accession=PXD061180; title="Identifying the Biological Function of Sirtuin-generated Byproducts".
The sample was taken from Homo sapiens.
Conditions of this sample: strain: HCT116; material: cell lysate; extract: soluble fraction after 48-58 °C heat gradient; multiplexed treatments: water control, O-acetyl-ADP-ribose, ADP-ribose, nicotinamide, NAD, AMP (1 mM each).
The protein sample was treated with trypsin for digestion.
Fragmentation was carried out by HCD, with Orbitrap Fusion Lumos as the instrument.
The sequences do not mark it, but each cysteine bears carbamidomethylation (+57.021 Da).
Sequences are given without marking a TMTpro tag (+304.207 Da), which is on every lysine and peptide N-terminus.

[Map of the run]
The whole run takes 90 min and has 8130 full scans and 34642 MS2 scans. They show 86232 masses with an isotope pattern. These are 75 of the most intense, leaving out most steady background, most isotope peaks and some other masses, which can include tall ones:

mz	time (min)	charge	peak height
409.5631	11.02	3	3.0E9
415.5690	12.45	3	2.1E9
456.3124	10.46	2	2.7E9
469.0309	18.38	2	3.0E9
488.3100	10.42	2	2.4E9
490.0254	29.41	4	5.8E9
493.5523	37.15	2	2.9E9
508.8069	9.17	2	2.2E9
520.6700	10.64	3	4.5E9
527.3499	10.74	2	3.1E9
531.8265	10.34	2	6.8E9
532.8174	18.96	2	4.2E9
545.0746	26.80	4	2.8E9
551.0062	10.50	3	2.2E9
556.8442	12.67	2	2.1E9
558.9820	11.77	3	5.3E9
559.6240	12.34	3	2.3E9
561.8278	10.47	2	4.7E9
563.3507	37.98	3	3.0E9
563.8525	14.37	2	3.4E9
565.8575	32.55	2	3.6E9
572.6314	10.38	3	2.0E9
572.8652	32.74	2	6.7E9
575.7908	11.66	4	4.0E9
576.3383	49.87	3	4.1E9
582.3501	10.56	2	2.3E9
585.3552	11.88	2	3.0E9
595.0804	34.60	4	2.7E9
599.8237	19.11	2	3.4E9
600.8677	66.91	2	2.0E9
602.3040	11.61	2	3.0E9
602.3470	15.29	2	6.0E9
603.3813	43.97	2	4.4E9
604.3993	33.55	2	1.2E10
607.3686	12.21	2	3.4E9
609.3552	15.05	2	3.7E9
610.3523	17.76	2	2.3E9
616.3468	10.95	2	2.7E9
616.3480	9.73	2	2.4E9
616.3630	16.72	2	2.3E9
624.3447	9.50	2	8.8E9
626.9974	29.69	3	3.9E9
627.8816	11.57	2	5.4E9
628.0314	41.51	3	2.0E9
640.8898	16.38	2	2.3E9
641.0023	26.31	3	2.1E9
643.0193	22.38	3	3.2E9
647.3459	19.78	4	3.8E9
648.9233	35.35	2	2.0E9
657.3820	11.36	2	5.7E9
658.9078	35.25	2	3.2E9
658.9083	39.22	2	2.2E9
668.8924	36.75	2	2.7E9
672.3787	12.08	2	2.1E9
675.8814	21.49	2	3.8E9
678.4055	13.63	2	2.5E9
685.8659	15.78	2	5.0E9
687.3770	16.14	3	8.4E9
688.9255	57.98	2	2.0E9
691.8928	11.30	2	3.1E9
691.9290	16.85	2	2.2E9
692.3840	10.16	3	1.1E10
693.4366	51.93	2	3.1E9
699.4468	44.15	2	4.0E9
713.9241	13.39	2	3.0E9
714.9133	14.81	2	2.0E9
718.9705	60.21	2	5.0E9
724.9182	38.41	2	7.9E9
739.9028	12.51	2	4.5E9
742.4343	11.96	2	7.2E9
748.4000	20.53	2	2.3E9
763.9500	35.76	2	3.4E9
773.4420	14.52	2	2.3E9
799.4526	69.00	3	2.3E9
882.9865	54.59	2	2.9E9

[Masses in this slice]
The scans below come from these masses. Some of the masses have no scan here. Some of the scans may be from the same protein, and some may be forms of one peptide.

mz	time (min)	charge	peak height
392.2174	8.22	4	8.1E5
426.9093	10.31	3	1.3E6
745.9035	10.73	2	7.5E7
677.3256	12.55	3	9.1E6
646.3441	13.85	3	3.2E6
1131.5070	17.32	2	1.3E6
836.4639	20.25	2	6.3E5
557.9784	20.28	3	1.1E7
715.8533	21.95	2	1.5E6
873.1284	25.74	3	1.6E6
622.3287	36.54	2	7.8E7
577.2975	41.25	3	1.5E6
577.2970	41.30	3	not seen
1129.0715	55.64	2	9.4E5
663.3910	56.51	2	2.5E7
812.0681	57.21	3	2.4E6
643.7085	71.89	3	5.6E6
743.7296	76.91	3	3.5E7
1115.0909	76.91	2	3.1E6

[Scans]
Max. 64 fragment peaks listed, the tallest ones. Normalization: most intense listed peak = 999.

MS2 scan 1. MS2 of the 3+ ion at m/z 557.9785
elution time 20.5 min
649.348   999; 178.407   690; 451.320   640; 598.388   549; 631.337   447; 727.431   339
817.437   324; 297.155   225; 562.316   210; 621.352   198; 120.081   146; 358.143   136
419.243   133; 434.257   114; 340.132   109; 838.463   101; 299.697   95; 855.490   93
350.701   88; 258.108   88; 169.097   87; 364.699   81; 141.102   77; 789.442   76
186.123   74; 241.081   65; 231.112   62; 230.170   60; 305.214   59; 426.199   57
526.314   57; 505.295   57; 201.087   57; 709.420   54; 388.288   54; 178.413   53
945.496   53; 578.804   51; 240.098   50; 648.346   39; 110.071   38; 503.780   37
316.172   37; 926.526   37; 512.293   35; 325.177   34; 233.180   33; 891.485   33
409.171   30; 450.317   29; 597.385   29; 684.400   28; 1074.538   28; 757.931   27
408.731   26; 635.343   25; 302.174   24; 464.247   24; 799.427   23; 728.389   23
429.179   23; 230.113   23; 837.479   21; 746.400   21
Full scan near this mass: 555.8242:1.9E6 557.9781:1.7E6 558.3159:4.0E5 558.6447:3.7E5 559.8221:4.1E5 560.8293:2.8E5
Hits:
- EAGSPAQEFK [0.99]
Protein: Protein PRRC2B (PRRC2B, Q5JSZ5)
Peak identities: 120.081 -> immonium F, 141.102 -> int(PA-CO), 169.097 -> int(PA), 230.113 -> int(QE-CO), 240.098 -> int(QE-H2O), 258.108 -> int(QE), 297.155 -> int(PAQ), 299.697 -> y2^2, 305.214 -> whole tag, 419.243 -> y4-H2O^2, 426.199 -> int(PAQE), 434.257 -> b1, 451.320 -> y1, 503.780 -> y6-NH3^2, 505.295 -> b2, 512.293 -> y6^2, 562.316 -> b3, 598.388 -> y2, 621.352 -> a4, 631.337 -> b4-H2O, 649.348 -> b4, 709.420 -> y3-H2O, 727.431 -> y3, 728.389 -> b5-H2O, 746.400 -> b5, 789.442 -> a6, 799.427 -> b6-H2O, 817.437 -> b6, 837.479 -> y4-H2O, 838.463 -> y4-NH3, 855.490 -> y4, 926.526 -> y5, 945.496 -> b7, 1074.538 -> b8

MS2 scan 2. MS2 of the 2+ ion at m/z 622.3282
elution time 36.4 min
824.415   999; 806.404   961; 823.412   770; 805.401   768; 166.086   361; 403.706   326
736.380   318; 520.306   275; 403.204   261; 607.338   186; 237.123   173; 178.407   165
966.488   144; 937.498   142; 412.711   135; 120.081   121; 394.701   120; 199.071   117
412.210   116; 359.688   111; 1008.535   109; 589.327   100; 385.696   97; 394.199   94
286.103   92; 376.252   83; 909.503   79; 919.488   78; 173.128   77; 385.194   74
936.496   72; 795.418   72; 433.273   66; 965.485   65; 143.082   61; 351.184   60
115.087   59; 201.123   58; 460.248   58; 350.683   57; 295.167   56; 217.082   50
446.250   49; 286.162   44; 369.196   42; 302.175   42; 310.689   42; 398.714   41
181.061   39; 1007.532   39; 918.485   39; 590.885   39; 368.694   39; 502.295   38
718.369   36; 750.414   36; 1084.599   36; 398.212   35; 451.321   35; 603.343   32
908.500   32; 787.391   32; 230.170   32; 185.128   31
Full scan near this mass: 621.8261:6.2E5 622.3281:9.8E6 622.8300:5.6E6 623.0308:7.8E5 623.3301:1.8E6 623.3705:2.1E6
Hits:
- AGSSESIAAF [0.99]
Protein: Large proline-rich protein BAG6 (BAG6, P46379)
Peak identities: 120.081 -> immonium F, 166.086 -> y1, 237.123 -> y2, 376.252 -> b1, 433.273 -> b2, 502.295 -> b3-H2O, 520.306 -> b3, 589.327 -> b4-H2O, 607.338 -> b4, 718.369 -> b5-H2O, 736.380 -> b5, 795.418 -> a6, 805.401 -> b6-H2O, 823.412 -> b6, 908.500 -> a7, 918.485 -> b7-H2O, 936.496 -> b7, 1007.532 -> b8

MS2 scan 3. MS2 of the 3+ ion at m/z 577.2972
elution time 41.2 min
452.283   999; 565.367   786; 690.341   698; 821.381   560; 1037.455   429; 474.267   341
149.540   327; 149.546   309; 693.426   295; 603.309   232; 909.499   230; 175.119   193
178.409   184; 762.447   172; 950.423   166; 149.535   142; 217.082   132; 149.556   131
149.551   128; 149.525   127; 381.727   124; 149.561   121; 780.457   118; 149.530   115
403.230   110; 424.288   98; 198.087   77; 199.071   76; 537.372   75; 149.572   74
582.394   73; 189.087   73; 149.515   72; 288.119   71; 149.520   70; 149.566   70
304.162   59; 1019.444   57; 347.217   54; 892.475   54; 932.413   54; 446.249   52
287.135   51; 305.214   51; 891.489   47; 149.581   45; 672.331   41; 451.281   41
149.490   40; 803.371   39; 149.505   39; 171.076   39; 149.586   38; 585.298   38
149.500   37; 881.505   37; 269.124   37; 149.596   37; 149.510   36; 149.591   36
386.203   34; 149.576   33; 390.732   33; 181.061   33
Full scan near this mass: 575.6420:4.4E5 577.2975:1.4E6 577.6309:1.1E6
Hits:
- FIQSEMSEAVER [0.99]
Protein: Protein PRRC2B (PRRC2B, Q5JSZ5)
Peak identities: 175.119 -> y1, 189.087 -> int(SE-CO), 199.071 -> int(SE-H2O), 217.082 -> int(SE), 287.135 -> y2-NH3, 288.119 -> int(SEA), 304.162 -> y2, 305.214 -> whole tag, 386.203 -> y3-NH3, 403.230 -> y3, 424.288 -> a1, 452.283 -> b1, 474.267 -> y4, 537.372 -> a2, 565.367 -> b2, 585.298 -> y5-H2O, 603.309 -> y5, 672.331 -> y6-H2O, 690.341 -> y6, 693.426 -> b3, 762.447 -> b4-H2O, 780.457 -> b4, 803.371 -> y7-H2O, 821.381 -> y7, 881.505 -> a5, 891.489 -> b5-H2O, 892.475 -> b5-NH3, 909.499 -> b5, 932.413 -> y8-H2O, 950.423 -> y8, 1019.444 -> y9-H2O, 1037.455 -> y9

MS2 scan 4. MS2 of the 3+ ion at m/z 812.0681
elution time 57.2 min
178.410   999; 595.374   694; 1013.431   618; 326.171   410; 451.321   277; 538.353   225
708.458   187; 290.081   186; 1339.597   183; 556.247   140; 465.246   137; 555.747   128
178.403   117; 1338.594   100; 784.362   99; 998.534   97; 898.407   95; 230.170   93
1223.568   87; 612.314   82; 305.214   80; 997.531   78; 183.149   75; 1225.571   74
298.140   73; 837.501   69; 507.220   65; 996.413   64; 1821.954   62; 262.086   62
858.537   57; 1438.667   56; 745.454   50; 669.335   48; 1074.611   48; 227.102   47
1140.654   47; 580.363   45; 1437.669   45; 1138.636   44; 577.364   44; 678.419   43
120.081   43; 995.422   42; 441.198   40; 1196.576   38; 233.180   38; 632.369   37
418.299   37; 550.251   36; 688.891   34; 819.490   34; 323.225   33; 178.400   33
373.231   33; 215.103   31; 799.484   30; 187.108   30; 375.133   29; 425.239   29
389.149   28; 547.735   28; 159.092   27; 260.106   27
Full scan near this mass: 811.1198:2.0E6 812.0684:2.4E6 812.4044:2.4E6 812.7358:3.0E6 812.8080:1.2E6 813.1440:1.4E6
Hits:
- CFGDNDPIDVCEIGSK [0.99]
Protein: Inorganic pyrophosphatase 2, mitochondrial (PPA2, Q9H2U2)
Peak identities: 120.081 -> immonium F, 187.108 -> int(DV-CO), 215.103 -> int(DV), 260.106 -> int(VC), 262.086 -> int(CE-CO), 290.081 -> int(CE), 305.214 -> whole tag, 326.171 -> int(DPI), 375.133 -> int(DVC), 389.149 -> int(VCE), 425.239 -> int(PIDV), 441.198 -> int(DPID), 451.321 -> y1, 465.246 -> b1, 538.353 -> y2, 577.364 -> y3-H2O, 595.374 -> y3, 612.314 -> b2, 669.335 -> b3, 708.458 -> y4, 784.362 -> b4, 819.490 -> y5-H2O, 837.501 -> y5, 898.407 -> b5, 995.422 -> b6-H2O, 996.413 -> b6-NH3, 997.531 -> y6, 998.534 -> y6+i, 1013.431 -> b6, 1223.568 -> b8, 1338.594 -> b9, 1437.669 -> b10, 1438.667 -> b10+i

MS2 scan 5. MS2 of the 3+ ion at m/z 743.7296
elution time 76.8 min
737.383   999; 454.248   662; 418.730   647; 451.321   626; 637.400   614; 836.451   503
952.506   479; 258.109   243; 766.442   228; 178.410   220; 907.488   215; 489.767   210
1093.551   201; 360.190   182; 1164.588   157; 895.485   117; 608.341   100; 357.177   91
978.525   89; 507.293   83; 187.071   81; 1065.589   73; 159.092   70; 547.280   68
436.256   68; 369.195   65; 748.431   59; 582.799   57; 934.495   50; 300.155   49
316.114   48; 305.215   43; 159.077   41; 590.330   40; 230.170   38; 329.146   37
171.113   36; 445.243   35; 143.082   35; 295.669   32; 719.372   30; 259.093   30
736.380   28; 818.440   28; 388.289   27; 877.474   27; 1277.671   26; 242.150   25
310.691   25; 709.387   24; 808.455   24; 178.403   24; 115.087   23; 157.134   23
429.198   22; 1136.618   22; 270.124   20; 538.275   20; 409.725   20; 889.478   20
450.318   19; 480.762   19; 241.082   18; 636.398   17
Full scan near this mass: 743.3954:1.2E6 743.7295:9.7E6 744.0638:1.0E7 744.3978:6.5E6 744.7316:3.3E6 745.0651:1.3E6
Hits:
- MATEVAADALGEEWK [0.99]
Protein: Small ribosomal subunit protein eS6 (RPS6, P62753)
Peak identities: 115.087 -> int(AA-CO), 143.082 -> int(AA), 159.077 -> int(AD-CO), 159.092 -> immonium W, 171.113 -> int(VA), 187.071 -> int(AD), 241.082 -> int(EE-H2O), 242.150 -> int(VAA), 258.109 -> int(AAD), 259.093 -> int(EE), 300.155 -> int(EVA), 305.215 -> whole tag, 310.691 -> y2-NH3^2, 316.114 -> int(GEE), 329.146 -> int(AADA), 357.177 -> int(VAAD), 429.198 -> int(LGEE), 436.256 -> b1, 451.321 -> y1, 507.293 -> b2, 590.330 -> b3-H2O, 608.341 -> b3, 637.400 -> y2, 709.387 -> a4, 719.372 -> b4-H2O, 737.383 -> b4, 748.431 -> y3-H2O, 766.442 -> y3, 808.455 -> a5, 818.440 -> b5-H2O, 836.451 -> b5, 877.474 -> y4-H2O, 889.478 -> b6-H2O, 895.485 -> y4, 907.488 -> b6, 934.495 -> y5-H2O, 952.506 -> y5, 978.525 -> b7, 1065.589 -> y6, 1093.551 -> b8, 1136.618 -> y7, 1164.588 -> b9, 1277.671 -> b10

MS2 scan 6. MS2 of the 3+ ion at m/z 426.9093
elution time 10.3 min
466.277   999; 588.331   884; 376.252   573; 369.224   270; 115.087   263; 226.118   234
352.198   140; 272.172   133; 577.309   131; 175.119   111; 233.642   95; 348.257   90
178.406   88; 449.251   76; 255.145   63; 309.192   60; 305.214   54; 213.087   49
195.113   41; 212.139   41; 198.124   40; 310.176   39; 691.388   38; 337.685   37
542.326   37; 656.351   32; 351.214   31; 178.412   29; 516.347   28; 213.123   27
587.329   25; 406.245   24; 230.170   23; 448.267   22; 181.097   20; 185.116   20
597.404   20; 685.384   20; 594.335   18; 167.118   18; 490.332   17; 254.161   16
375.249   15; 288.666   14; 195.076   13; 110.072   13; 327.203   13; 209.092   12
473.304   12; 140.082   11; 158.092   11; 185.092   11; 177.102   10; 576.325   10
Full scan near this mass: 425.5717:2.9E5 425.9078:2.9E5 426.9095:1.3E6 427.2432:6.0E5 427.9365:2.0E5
Hits:
- APDPQPPPR [0.99]
Protein: Protein PRRC2B (PRRC2B, Q5JSZ5)
Peak identities: 158.092 -> y1-NH3, 167.118 -> int(PP-CO), 175.119 -> y1, 185.092 -> int(PD-CO), 185.116 -> y3^2, 195.113 -> int(PP), 198.124 -> int(PQ-CO), 213.087 -> int(PD), 226.118 -> int(PQ), 233.642 -> y4^2, 254.161 -> y2-H2O, 255.145 -> y2-NH3, 272.172 -> y2, 305.214 -> whole tag, 337.685 -> y6-NH3^2, 348.257 -> a1, 351.214 -> y3-H2O, 352.198 -> y3-NH3, 369.224 -> y3, 376.252 -> b1, 448.267 -> y4-H2O, 449.251 -> y4-NH3, 466.277 -> y4, 473.304 -> b2, 577.309 -> y5-NH3, 588.331 -> b3, 594.335 -> y5, 685.384 -> b4, 691.388 -> y6

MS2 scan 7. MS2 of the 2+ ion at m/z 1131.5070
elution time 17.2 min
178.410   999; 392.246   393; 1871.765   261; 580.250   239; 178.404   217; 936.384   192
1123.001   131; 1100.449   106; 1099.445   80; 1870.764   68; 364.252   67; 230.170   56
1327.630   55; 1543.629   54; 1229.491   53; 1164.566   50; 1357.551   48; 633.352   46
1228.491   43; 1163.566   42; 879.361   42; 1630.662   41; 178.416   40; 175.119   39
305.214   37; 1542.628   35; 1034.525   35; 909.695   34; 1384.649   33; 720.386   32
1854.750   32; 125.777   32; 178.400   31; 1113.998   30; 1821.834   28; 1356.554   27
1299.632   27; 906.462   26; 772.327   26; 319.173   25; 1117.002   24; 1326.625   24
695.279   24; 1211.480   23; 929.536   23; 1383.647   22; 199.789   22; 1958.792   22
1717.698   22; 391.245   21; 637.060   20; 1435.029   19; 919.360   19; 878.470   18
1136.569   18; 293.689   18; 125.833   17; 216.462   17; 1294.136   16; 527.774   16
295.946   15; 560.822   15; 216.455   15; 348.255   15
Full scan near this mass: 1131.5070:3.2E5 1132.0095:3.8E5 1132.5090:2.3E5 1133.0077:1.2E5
Hits:
- SPGSSWQEYGPSDTCGSR [0.99]
Protein: Protein PRRC2B (PRRC2B, Q5JSZ5)
Peak identities: 175.119 -> y1, 305.214 -> whole tag, 319.173 -> y3, 364.252 -> a1, 392.246 -> b1, 580.250 -> y5, 633.352 -> b4, 695.279 -> y6, 720.386 -> b5, 878.470 -> a6, 879.361 -> y8, 906.462 -> b6, 919.360 -> y9-NH3, 936.384 -> y9, 1034.525 -> b7, 1099.445 -> y10, 1100.449 -> y10+i, 1123.001 -> parent-NH3^2, 1163.566 -> b8, 1164.566 -> b8+i, 1228.491 -> y11, 1229.491 -> y11+i, 1326.625 -> b9, 1356.554 -> y12, 1383.647 -> b10, 1384.649 -> b10+i, 1542.628 -> y13, 1543.629 -> y13+i, 1870.764 -> y17

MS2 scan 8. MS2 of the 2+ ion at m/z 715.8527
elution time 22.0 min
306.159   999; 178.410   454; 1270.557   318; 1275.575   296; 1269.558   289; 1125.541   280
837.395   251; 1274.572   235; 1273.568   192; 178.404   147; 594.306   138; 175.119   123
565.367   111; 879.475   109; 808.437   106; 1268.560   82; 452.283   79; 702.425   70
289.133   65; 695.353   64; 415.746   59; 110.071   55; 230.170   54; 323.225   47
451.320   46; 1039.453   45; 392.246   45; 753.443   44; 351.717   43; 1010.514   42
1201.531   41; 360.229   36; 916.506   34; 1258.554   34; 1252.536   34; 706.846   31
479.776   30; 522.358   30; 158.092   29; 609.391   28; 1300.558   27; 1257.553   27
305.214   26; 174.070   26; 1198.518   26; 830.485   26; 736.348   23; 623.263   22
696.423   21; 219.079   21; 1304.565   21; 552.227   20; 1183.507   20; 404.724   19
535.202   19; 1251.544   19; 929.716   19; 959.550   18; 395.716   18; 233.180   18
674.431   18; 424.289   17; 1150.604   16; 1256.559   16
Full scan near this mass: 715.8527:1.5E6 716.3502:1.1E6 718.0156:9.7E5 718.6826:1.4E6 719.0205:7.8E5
Hits:
- SSDTLAMDMR [0.99]
Protein: Protein PRRC2B (PRRC2B, Q5JSZ5)
Peak identities: 158.092 -> y1-NH3, 175.119 -> y1, 289.133 -> y2-NH3, 305.214 -> whole tag, 306.159 -> y2, 392.246 -> b1, 535.202 -> y4-NH3, 552.227 -> y4, 594.306 -> b3, 623.263 -> y5, 695.353 -> b4, 706.846 -> parent-H2O^2, 736.348 -> y6, 808.437 -> b5, 837.395 -> y7, 879.475 -> b6, 1010.514 -> b7, 1039.453 -> y9, 1125.541 -> b8

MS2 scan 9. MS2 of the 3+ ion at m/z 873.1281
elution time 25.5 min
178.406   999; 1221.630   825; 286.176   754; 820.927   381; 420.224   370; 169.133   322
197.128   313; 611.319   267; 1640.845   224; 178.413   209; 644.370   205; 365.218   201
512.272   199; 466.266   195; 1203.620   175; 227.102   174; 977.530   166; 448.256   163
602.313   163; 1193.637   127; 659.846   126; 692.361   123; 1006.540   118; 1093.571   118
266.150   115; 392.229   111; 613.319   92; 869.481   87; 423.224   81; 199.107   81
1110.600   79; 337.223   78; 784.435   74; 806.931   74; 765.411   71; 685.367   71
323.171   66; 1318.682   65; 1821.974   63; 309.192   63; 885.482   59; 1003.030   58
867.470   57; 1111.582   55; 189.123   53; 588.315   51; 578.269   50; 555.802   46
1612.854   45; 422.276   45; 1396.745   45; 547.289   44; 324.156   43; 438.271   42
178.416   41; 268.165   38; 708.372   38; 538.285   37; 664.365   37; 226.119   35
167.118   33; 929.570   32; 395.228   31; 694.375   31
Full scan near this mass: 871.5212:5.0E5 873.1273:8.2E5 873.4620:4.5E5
Hits:
- GGPQPQHSQPPPQPPAVTPEPVA [0.99]
Protein: Large proline-rich protein BAG6 (BAG6, P46379)
Peak identities: 169.133 -> int(PV-CO), 189.123 -> y2, 197.128 -> int(PV), 199.107 -> int(TP), 226.119 -> int(PQ), 227.102 -> int(PE), 266.150 -> int(PPA), 268.165 -> y3-H2O, 286.176 -> y3, 323.171 -> int(PQP), 324.156 -> int(PEP), 365.218 -> int(PPAV), 420.224 -> int(QPPP), 423.224 -> int(PEPV), 466.266 -> int(PPAVT), 512.272 -> y5, 538.285 -> b8-H2O^2, 547.289 -> b8^2, 578.269 -> int(PQHSQ), 588.315 -> int(PPQPPA), 602.313 -> b9-H2O^2, 611.319 -> b9^2, 613.319 -> y6, 644.370 -> b4, 659.846 -> b10^2, 694.375 -> y7-H2O, 708.372 -> b11^2, 765.411 -> y8-H2O, 820.927 -> b13^2, 869.481 -> b6, 977.530 -> y10, 1003.030 -> b17^2, 1006.540 -> b7, 1093.571 -> b8, 1193.637 -> a9, 1203.620 -> b9-H2O, 1221.630 -> b9, 1318.682 -> b10, 1396.745 -> y14, 1612.854 -> a13, 1640.845 -> b13

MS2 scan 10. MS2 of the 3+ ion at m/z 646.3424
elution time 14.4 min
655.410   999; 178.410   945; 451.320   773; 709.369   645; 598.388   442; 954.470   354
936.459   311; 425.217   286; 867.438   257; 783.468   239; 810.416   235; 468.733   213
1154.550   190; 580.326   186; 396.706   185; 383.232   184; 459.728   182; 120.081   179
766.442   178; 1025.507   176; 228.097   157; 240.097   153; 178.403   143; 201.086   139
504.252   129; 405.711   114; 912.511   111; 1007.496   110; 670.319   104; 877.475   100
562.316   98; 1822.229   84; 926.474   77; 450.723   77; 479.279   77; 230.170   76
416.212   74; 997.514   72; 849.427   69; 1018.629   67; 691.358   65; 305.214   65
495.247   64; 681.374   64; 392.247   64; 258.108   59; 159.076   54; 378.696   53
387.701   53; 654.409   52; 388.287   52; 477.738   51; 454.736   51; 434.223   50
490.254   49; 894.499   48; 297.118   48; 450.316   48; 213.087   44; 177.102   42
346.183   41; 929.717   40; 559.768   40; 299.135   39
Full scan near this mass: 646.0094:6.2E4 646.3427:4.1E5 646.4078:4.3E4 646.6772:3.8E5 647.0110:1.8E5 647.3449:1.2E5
Hits:
- SSTETGSAEQGFK [0.99]
Protein: Protein PRRC2B (PRRC2B, Q5JSZ5)
Peak identities: 120.081 -> immonium F, 159.076 -> int(TG), 201.086 -> int(AE), 240.097 -> int(EQ-H2O), 258.108 -> int(EQ), 305.214 -> whole tag, 392.247 -> b1, 451.320 -> y1, 479.279 -> b2, 562.316 -> b3-H2O, 580.326 -> b3, 598.388 -> y2, 655.410 -> y3, 681.374 -> a4, 691.358 -> b4-H2O, 709.369 -> b4, 766.442 -> y4-NH3, 783.468 -> y4, 810.416 -> b5, 849.427 -> b6-H2O, 867.438 -> b6, 894.499 -> y5-H2O, 912.511 -> y5, 926.474 -> a7, 936.459 -> b7-H2O, 954.470 -> b7, 997.514 -> a8, 1007.496 -> b8-H2O, 1025.507 -> b8, 1154.550 -> b9

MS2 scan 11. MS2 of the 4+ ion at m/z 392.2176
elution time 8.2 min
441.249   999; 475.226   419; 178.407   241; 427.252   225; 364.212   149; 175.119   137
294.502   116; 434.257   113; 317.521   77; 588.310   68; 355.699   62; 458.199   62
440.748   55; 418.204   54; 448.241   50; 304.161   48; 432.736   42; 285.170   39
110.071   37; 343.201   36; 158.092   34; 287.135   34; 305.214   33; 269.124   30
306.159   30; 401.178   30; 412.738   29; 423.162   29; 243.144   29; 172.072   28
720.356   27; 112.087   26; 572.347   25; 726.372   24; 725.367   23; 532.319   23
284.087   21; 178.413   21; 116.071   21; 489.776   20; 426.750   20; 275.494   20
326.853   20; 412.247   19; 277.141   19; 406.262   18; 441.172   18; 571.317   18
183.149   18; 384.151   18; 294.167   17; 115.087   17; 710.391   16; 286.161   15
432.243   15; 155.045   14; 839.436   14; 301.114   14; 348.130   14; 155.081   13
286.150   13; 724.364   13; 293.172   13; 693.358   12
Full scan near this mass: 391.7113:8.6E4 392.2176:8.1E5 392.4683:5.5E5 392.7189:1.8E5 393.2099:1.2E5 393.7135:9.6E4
Hits:
- EHRPGPIGNER [0.99]
Protein: Protein PRRC2B (PRRC2B, Q5JSZ5)
Peak identities: 110.071 -> immonium H, 112.087 -> immonium R-NH3, 155.081 -> int(PG), 158.092 -> y1-NH3, 172.072 -> int(GN), 175.119 -> y1, 243.144 -> b3^3, 275.494 -> b4^3, 286.150 -> y2-H2O, 286.161 -> b2^2, 287.135 -> y2-NH3, 294.167 -> int(HR), 294.502 -> b5^3, 301.114 -> int(GNE), 304.161 -> y2, 305.214 -> whole tag, 326.853 -> b6^3, 355.699 -> b3-NH3^2, 364.212 -> b3^2, 401.178 -> y3-NH3, 406.262 -> a1, 412.738 -> b4^2, 418.204 -> y3, 432.243 -> b5-H2O^2, 432.736 -> b5-NH3^2, 434.257 -> b1, 441.249 -> b5^2, 448.241 -> int(HRPG), 458.199 -> y4-NH3, 475.226 -> y4, 489.776 -> b6^2, 571.317 -> b2, 588.310 -> y5, 710.391 -> b3-NH3, 839.436 -> y8

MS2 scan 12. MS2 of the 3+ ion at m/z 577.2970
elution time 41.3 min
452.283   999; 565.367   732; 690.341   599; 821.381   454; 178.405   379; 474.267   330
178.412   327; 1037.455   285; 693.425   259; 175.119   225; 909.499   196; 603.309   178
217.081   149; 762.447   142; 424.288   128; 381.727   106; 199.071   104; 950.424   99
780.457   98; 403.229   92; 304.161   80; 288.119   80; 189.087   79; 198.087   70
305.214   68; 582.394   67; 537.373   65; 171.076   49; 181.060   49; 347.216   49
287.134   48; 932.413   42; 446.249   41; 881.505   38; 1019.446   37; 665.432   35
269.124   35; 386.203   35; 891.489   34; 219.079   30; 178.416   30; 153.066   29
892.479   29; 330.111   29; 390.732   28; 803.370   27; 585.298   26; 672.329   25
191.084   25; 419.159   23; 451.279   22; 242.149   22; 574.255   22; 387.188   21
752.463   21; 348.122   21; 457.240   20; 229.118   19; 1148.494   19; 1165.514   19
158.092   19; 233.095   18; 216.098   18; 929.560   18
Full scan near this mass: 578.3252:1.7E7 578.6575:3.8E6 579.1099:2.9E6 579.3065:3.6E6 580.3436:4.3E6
The same precursor as scan 3 and at about the same time. The peaks in common include that scan's y2, y3, y4, y5, y6, y7, y8 and y9.
Hits:
- FIQSEMSEAVER [0.99]
Protein: Protein PRRC2B (PRRC2B, Q5JSZ5)
Peak identities: 158.092 -> y1-NH3, 175.119 -> y1, 189.087 -> int(SE-CO), 191.084 -> int(MS-CO), 198.087 -> int(QS-H2O), 199.071 -> int(SE-H2O), 216.098 -> int(QS), 217.081 -> int(SE), 219.079 -> int(MS), 229.118 -> int(VE), 242.149 -> int(IQ), 287.134 -> y2-NH3, 288.119 -> int(SEA), 304.161 -> y2, 305.214 -> whole tag, 330.111 -> int(SEM-H2O), 348.122 -> int(SEM), 386.203 -> y3-NH3, 387.188 -> int(SEAV), 403.229 -> y3, 419.159 -> int(MSEA), 424.288 -> a1, 452.283 -> b1, 457.240 -> y4-NH3, 474.267 -> y4, 537.373 -> a2, 565.367 -> b2, 574.255 -> y10-H2O^2, 585.298 -> y5-H2O, 603.309 -> y5, 665.432 -> a3, 672.329 -> y6-H2O, 690.341 -> y6, 693.425 -> b3, 752.463 -> a4, 762.447 -> b4-H2O, 780.457 -> b4, 803.370 -> y7-H2O, 821.381 -> y7, 881.505 -> a5, 891.489 -> b5-H2O, 892.479 -> b5-NH3, 909.499 -> b5, 932.413 -> y8-H2O, 950.424 -> y8, 1019.446 -> y9-H2O, 1037.455 -> y9, 1148.494 -> y10-NH3, 1165.514 -> y10

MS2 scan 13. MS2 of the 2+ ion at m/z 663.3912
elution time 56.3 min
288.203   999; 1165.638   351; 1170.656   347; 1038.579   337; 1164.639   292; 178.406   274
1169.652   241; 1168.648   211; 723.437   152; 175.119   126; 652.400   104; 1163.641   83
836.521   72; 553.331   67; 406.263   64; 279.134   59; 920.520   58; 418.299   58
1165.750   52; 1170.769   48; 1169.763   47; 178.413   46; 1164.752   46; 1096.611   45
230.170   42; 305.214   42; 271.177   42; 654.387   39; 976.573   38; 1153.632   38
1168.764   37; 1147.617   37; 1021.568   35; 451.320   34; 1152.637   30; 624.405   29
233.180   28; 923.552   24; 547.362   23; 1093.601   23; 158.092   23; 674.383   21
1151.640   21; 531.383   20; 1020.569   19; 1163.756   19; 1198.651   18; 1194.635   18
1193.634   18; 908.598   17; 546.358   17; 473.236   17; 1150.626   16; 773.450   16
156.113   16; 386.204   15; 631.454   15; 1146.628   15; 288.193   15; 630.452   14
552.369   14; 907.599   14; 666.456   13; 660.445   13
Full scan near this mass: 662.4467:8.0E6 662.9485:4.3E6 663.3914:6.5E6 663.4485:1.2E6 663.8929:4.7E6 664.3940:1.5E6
Hits:
- TFVALSDLR [0.99]
Protein: Large proline-rich protein BAG6 (BAG6, P46379)
Peak identities: 158.092 -> y1-NH3, 175.119 -> y1, 271.177 -> y2-NH3, 288.203 -> y2, 305.214 -> whole tag, 386.204 -> y3-NH3, 406.263 -> b1, 473.236 -> y4-NH3, 553.331 -> b2, 624.405 -> a3, 652.400 -> b3, 654.387 -> parent-H2O^2, 674.383 -> y6, 723.437 -> b4, 773.450 -> y7, 836.521 -> b5, 920.520 -> y8, 923.552 -> b6, 1020.569 -> b7-H2O, 1038.579 -> b7

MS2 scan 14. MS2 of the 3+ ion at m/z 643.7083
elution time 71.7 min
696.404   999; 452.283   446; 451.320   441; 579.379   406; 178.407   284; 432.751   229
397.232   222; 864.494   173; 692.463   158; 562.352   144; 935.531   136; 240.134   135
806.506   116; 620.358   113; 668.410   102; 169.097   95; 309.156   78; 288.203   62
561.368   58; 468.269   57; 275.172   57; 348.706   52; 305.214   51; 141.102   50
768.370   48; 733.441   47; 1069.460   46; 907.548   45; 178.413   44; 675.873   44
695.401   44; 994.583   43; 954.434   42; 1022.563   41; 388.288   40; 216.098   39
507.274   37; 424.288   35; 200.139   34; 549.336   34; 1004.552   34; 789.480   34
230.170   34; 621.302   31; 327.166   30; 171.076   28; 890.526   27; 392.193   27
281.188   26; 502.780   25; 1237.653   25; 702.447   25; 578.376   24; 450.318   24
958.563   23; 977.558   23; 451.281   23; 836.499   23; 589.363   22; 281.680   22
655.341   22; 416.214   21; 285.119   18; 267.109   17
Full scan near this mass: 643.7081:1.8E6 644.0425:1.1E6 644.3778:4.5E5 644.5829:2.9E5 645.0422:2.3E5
Hits:
- FPFPAASTNLQK [0.99]
Protein: Nonsense-mediated mRNA decay factor SMG7 (SMG7, Q92540)
Peak identities: 141.102 -> int(PA-CO), 169.097 -> int(PA), 216.098 -> int(TN), 240.134 -> int(PAA), 281.680 -> y2-NH3^2, 305.214 -> whole tag, 327.166 -> int(PAAS), 416.214 -> int(STNL), 424.288 -> a1, 451.320 -> y1, 452.283 -> b1, 549.336 -> b2, 561.368 -> y2-H2O, 562.352 -> y2-NH3, 579.379 -> y2, 668.410 -> a3, 692.463 -> y3, 696.404 -> b3, 789.480 -> y4-NH3, 806.506 -> y4, 836.499 -> a5, 864.494 -> b5, 890.526 -> y5-NH3, 907.548 -> y5, 935.531 -> b6, 977.558 -> y6-NH3, 994.583 -> y6, 1004.552 -> b7-H2O, 1022.563 -> b7, 1237.653 -> b9

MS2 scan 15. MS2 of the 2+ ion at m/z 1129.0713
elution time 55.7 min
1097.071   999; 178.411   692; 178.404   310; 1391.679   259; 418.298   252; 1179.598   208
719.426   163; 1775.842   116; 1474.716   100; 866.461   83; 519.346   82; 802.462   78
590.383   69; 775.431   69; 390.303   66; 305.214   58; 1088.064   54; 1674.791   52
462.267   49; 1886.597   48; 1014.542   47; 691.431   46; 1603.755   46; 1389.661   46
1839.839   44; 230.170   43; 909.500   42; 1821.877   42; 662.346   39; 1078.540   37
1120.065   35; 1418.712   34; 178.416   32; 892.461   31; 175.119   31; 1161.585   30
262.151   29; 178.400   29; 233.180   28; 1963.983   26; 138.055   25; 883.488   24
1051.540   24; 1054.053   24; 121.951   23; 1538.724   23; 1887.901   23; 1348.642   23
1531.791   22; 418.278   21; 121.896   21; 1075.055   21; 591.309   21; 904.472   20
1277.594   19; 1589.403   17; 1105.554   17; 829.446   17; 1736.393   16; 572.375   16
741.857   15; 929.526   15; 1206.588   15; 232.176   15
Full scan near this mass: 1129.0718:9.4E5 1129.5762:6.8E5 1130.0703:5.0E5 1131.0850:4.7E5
Hits:
- LTAEM[Oxidation]PDQFEIAETVSR [0.99]
Protein: Tight junction protein ZO-3 (TJP3, O95049)
Peak identities: 175.119 -> y1, 262.151 -> y2, 305.214 -> whole tag, 390.303 -> a1, 418.298 -> b1, 462.267 -> y4, 519.346 -> b2, 572.375 -> b3-H2O, 590.383 -> b3, 591.309 -> y5, 662.346 -> y6, 691.431 -> a4, 719.426 -> b4, 775.431 -> y7, 802.462 -> b5-CH4SO, 866.461 -> b5, 904.472 -> y8, 1014.542 -> b7-CH4SO, 1051.540 -> y9, 1078.540 -> b7, 1097.071 -> parent-CH4SO^2, 1120.065 -> parent-H2O^2, 1161.585 -> y10-H2O, 1179.598 -> y10, 1206.588 -> b8, 1277.594 -> y11-NH3, 1391.679 -> y12, 1418.712 -> b10-CH4SO, 1474.716 -> y13-CH4SO, 1531.791 -> b11-CH4SO, 1538.724 -> y13, 1603.755 -> y14-CH4SO, 1674.791 -> y15-CH4SO, 1775.842 -> y16-CH4SO, 1839.839 -> y16

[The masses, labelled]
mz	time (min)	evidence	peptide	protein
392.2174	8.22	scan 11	EHRPGPIGNER	PRRC2B
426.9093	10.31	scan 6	APDPQPPPR	PRRC2B
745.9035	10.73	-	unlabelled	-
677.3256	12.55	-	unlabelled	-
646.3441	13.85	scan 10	SSTETGSAEQGFK	PRRC2B
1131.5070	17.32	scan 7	SPGSSWQEYGPSDTCGSR	PRRC2B
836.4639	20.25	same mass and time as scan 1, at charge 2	EAGSPAQEFK	PRRC2B
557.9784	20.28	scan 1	EAGSPAQEFK	PRRC2B
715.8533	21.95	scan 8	SSDTLAMDMR	PRRC2B
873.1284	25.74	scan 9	GGPQPQHSQPPPQPPAVTPEPVA	BAG6
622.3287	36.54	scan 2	AGSSESIAAF	BAG6
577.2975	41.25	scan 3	FIQSEMSEAVER	PRRC2B
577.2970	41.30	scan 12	FIQSEMSEAVER	PRRC2B
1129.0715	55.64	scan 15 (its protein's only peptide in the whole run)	LTAEM[Oxidation]PDQFEIAETVSR	TJP3 (rests on one peptide)
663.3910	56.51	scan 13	TFVALSDLR	BAG6
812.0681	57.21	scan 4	CFGDNDPIDVCEIGSK	PPA2
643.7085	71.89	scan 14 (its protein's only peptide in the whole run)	FPFPAASTNLQK	SMG7 (rests on one peptide)
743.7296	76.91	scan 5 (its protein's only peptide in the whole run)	MATEVAADALGEEWK	RPS6 (rests on one peptide)
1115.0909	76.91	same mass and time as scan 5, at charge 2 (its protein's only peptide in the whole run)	MATEVAADALGEEWK	RPS6 (rests on one peptide)

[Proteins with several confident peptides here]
- Scans 1, 3, 6, 7, 8, 10, 11 and 12: 7 peptides of Protein PRRC2B (PRRC2B, Q5JSZ5). These scans cover residues 448-456, 494-505, 610-619, 764-773, 1231-1248, 1653-1665 and 1736-1746 of its 2229 residues.
- Scans 2, 9 and 13: 3 peptides of Large proline-rich protein BAG6 (BAG6, P46379). These scans cover residues 193-215, 336-344 and 720-729 of its 1132 residues.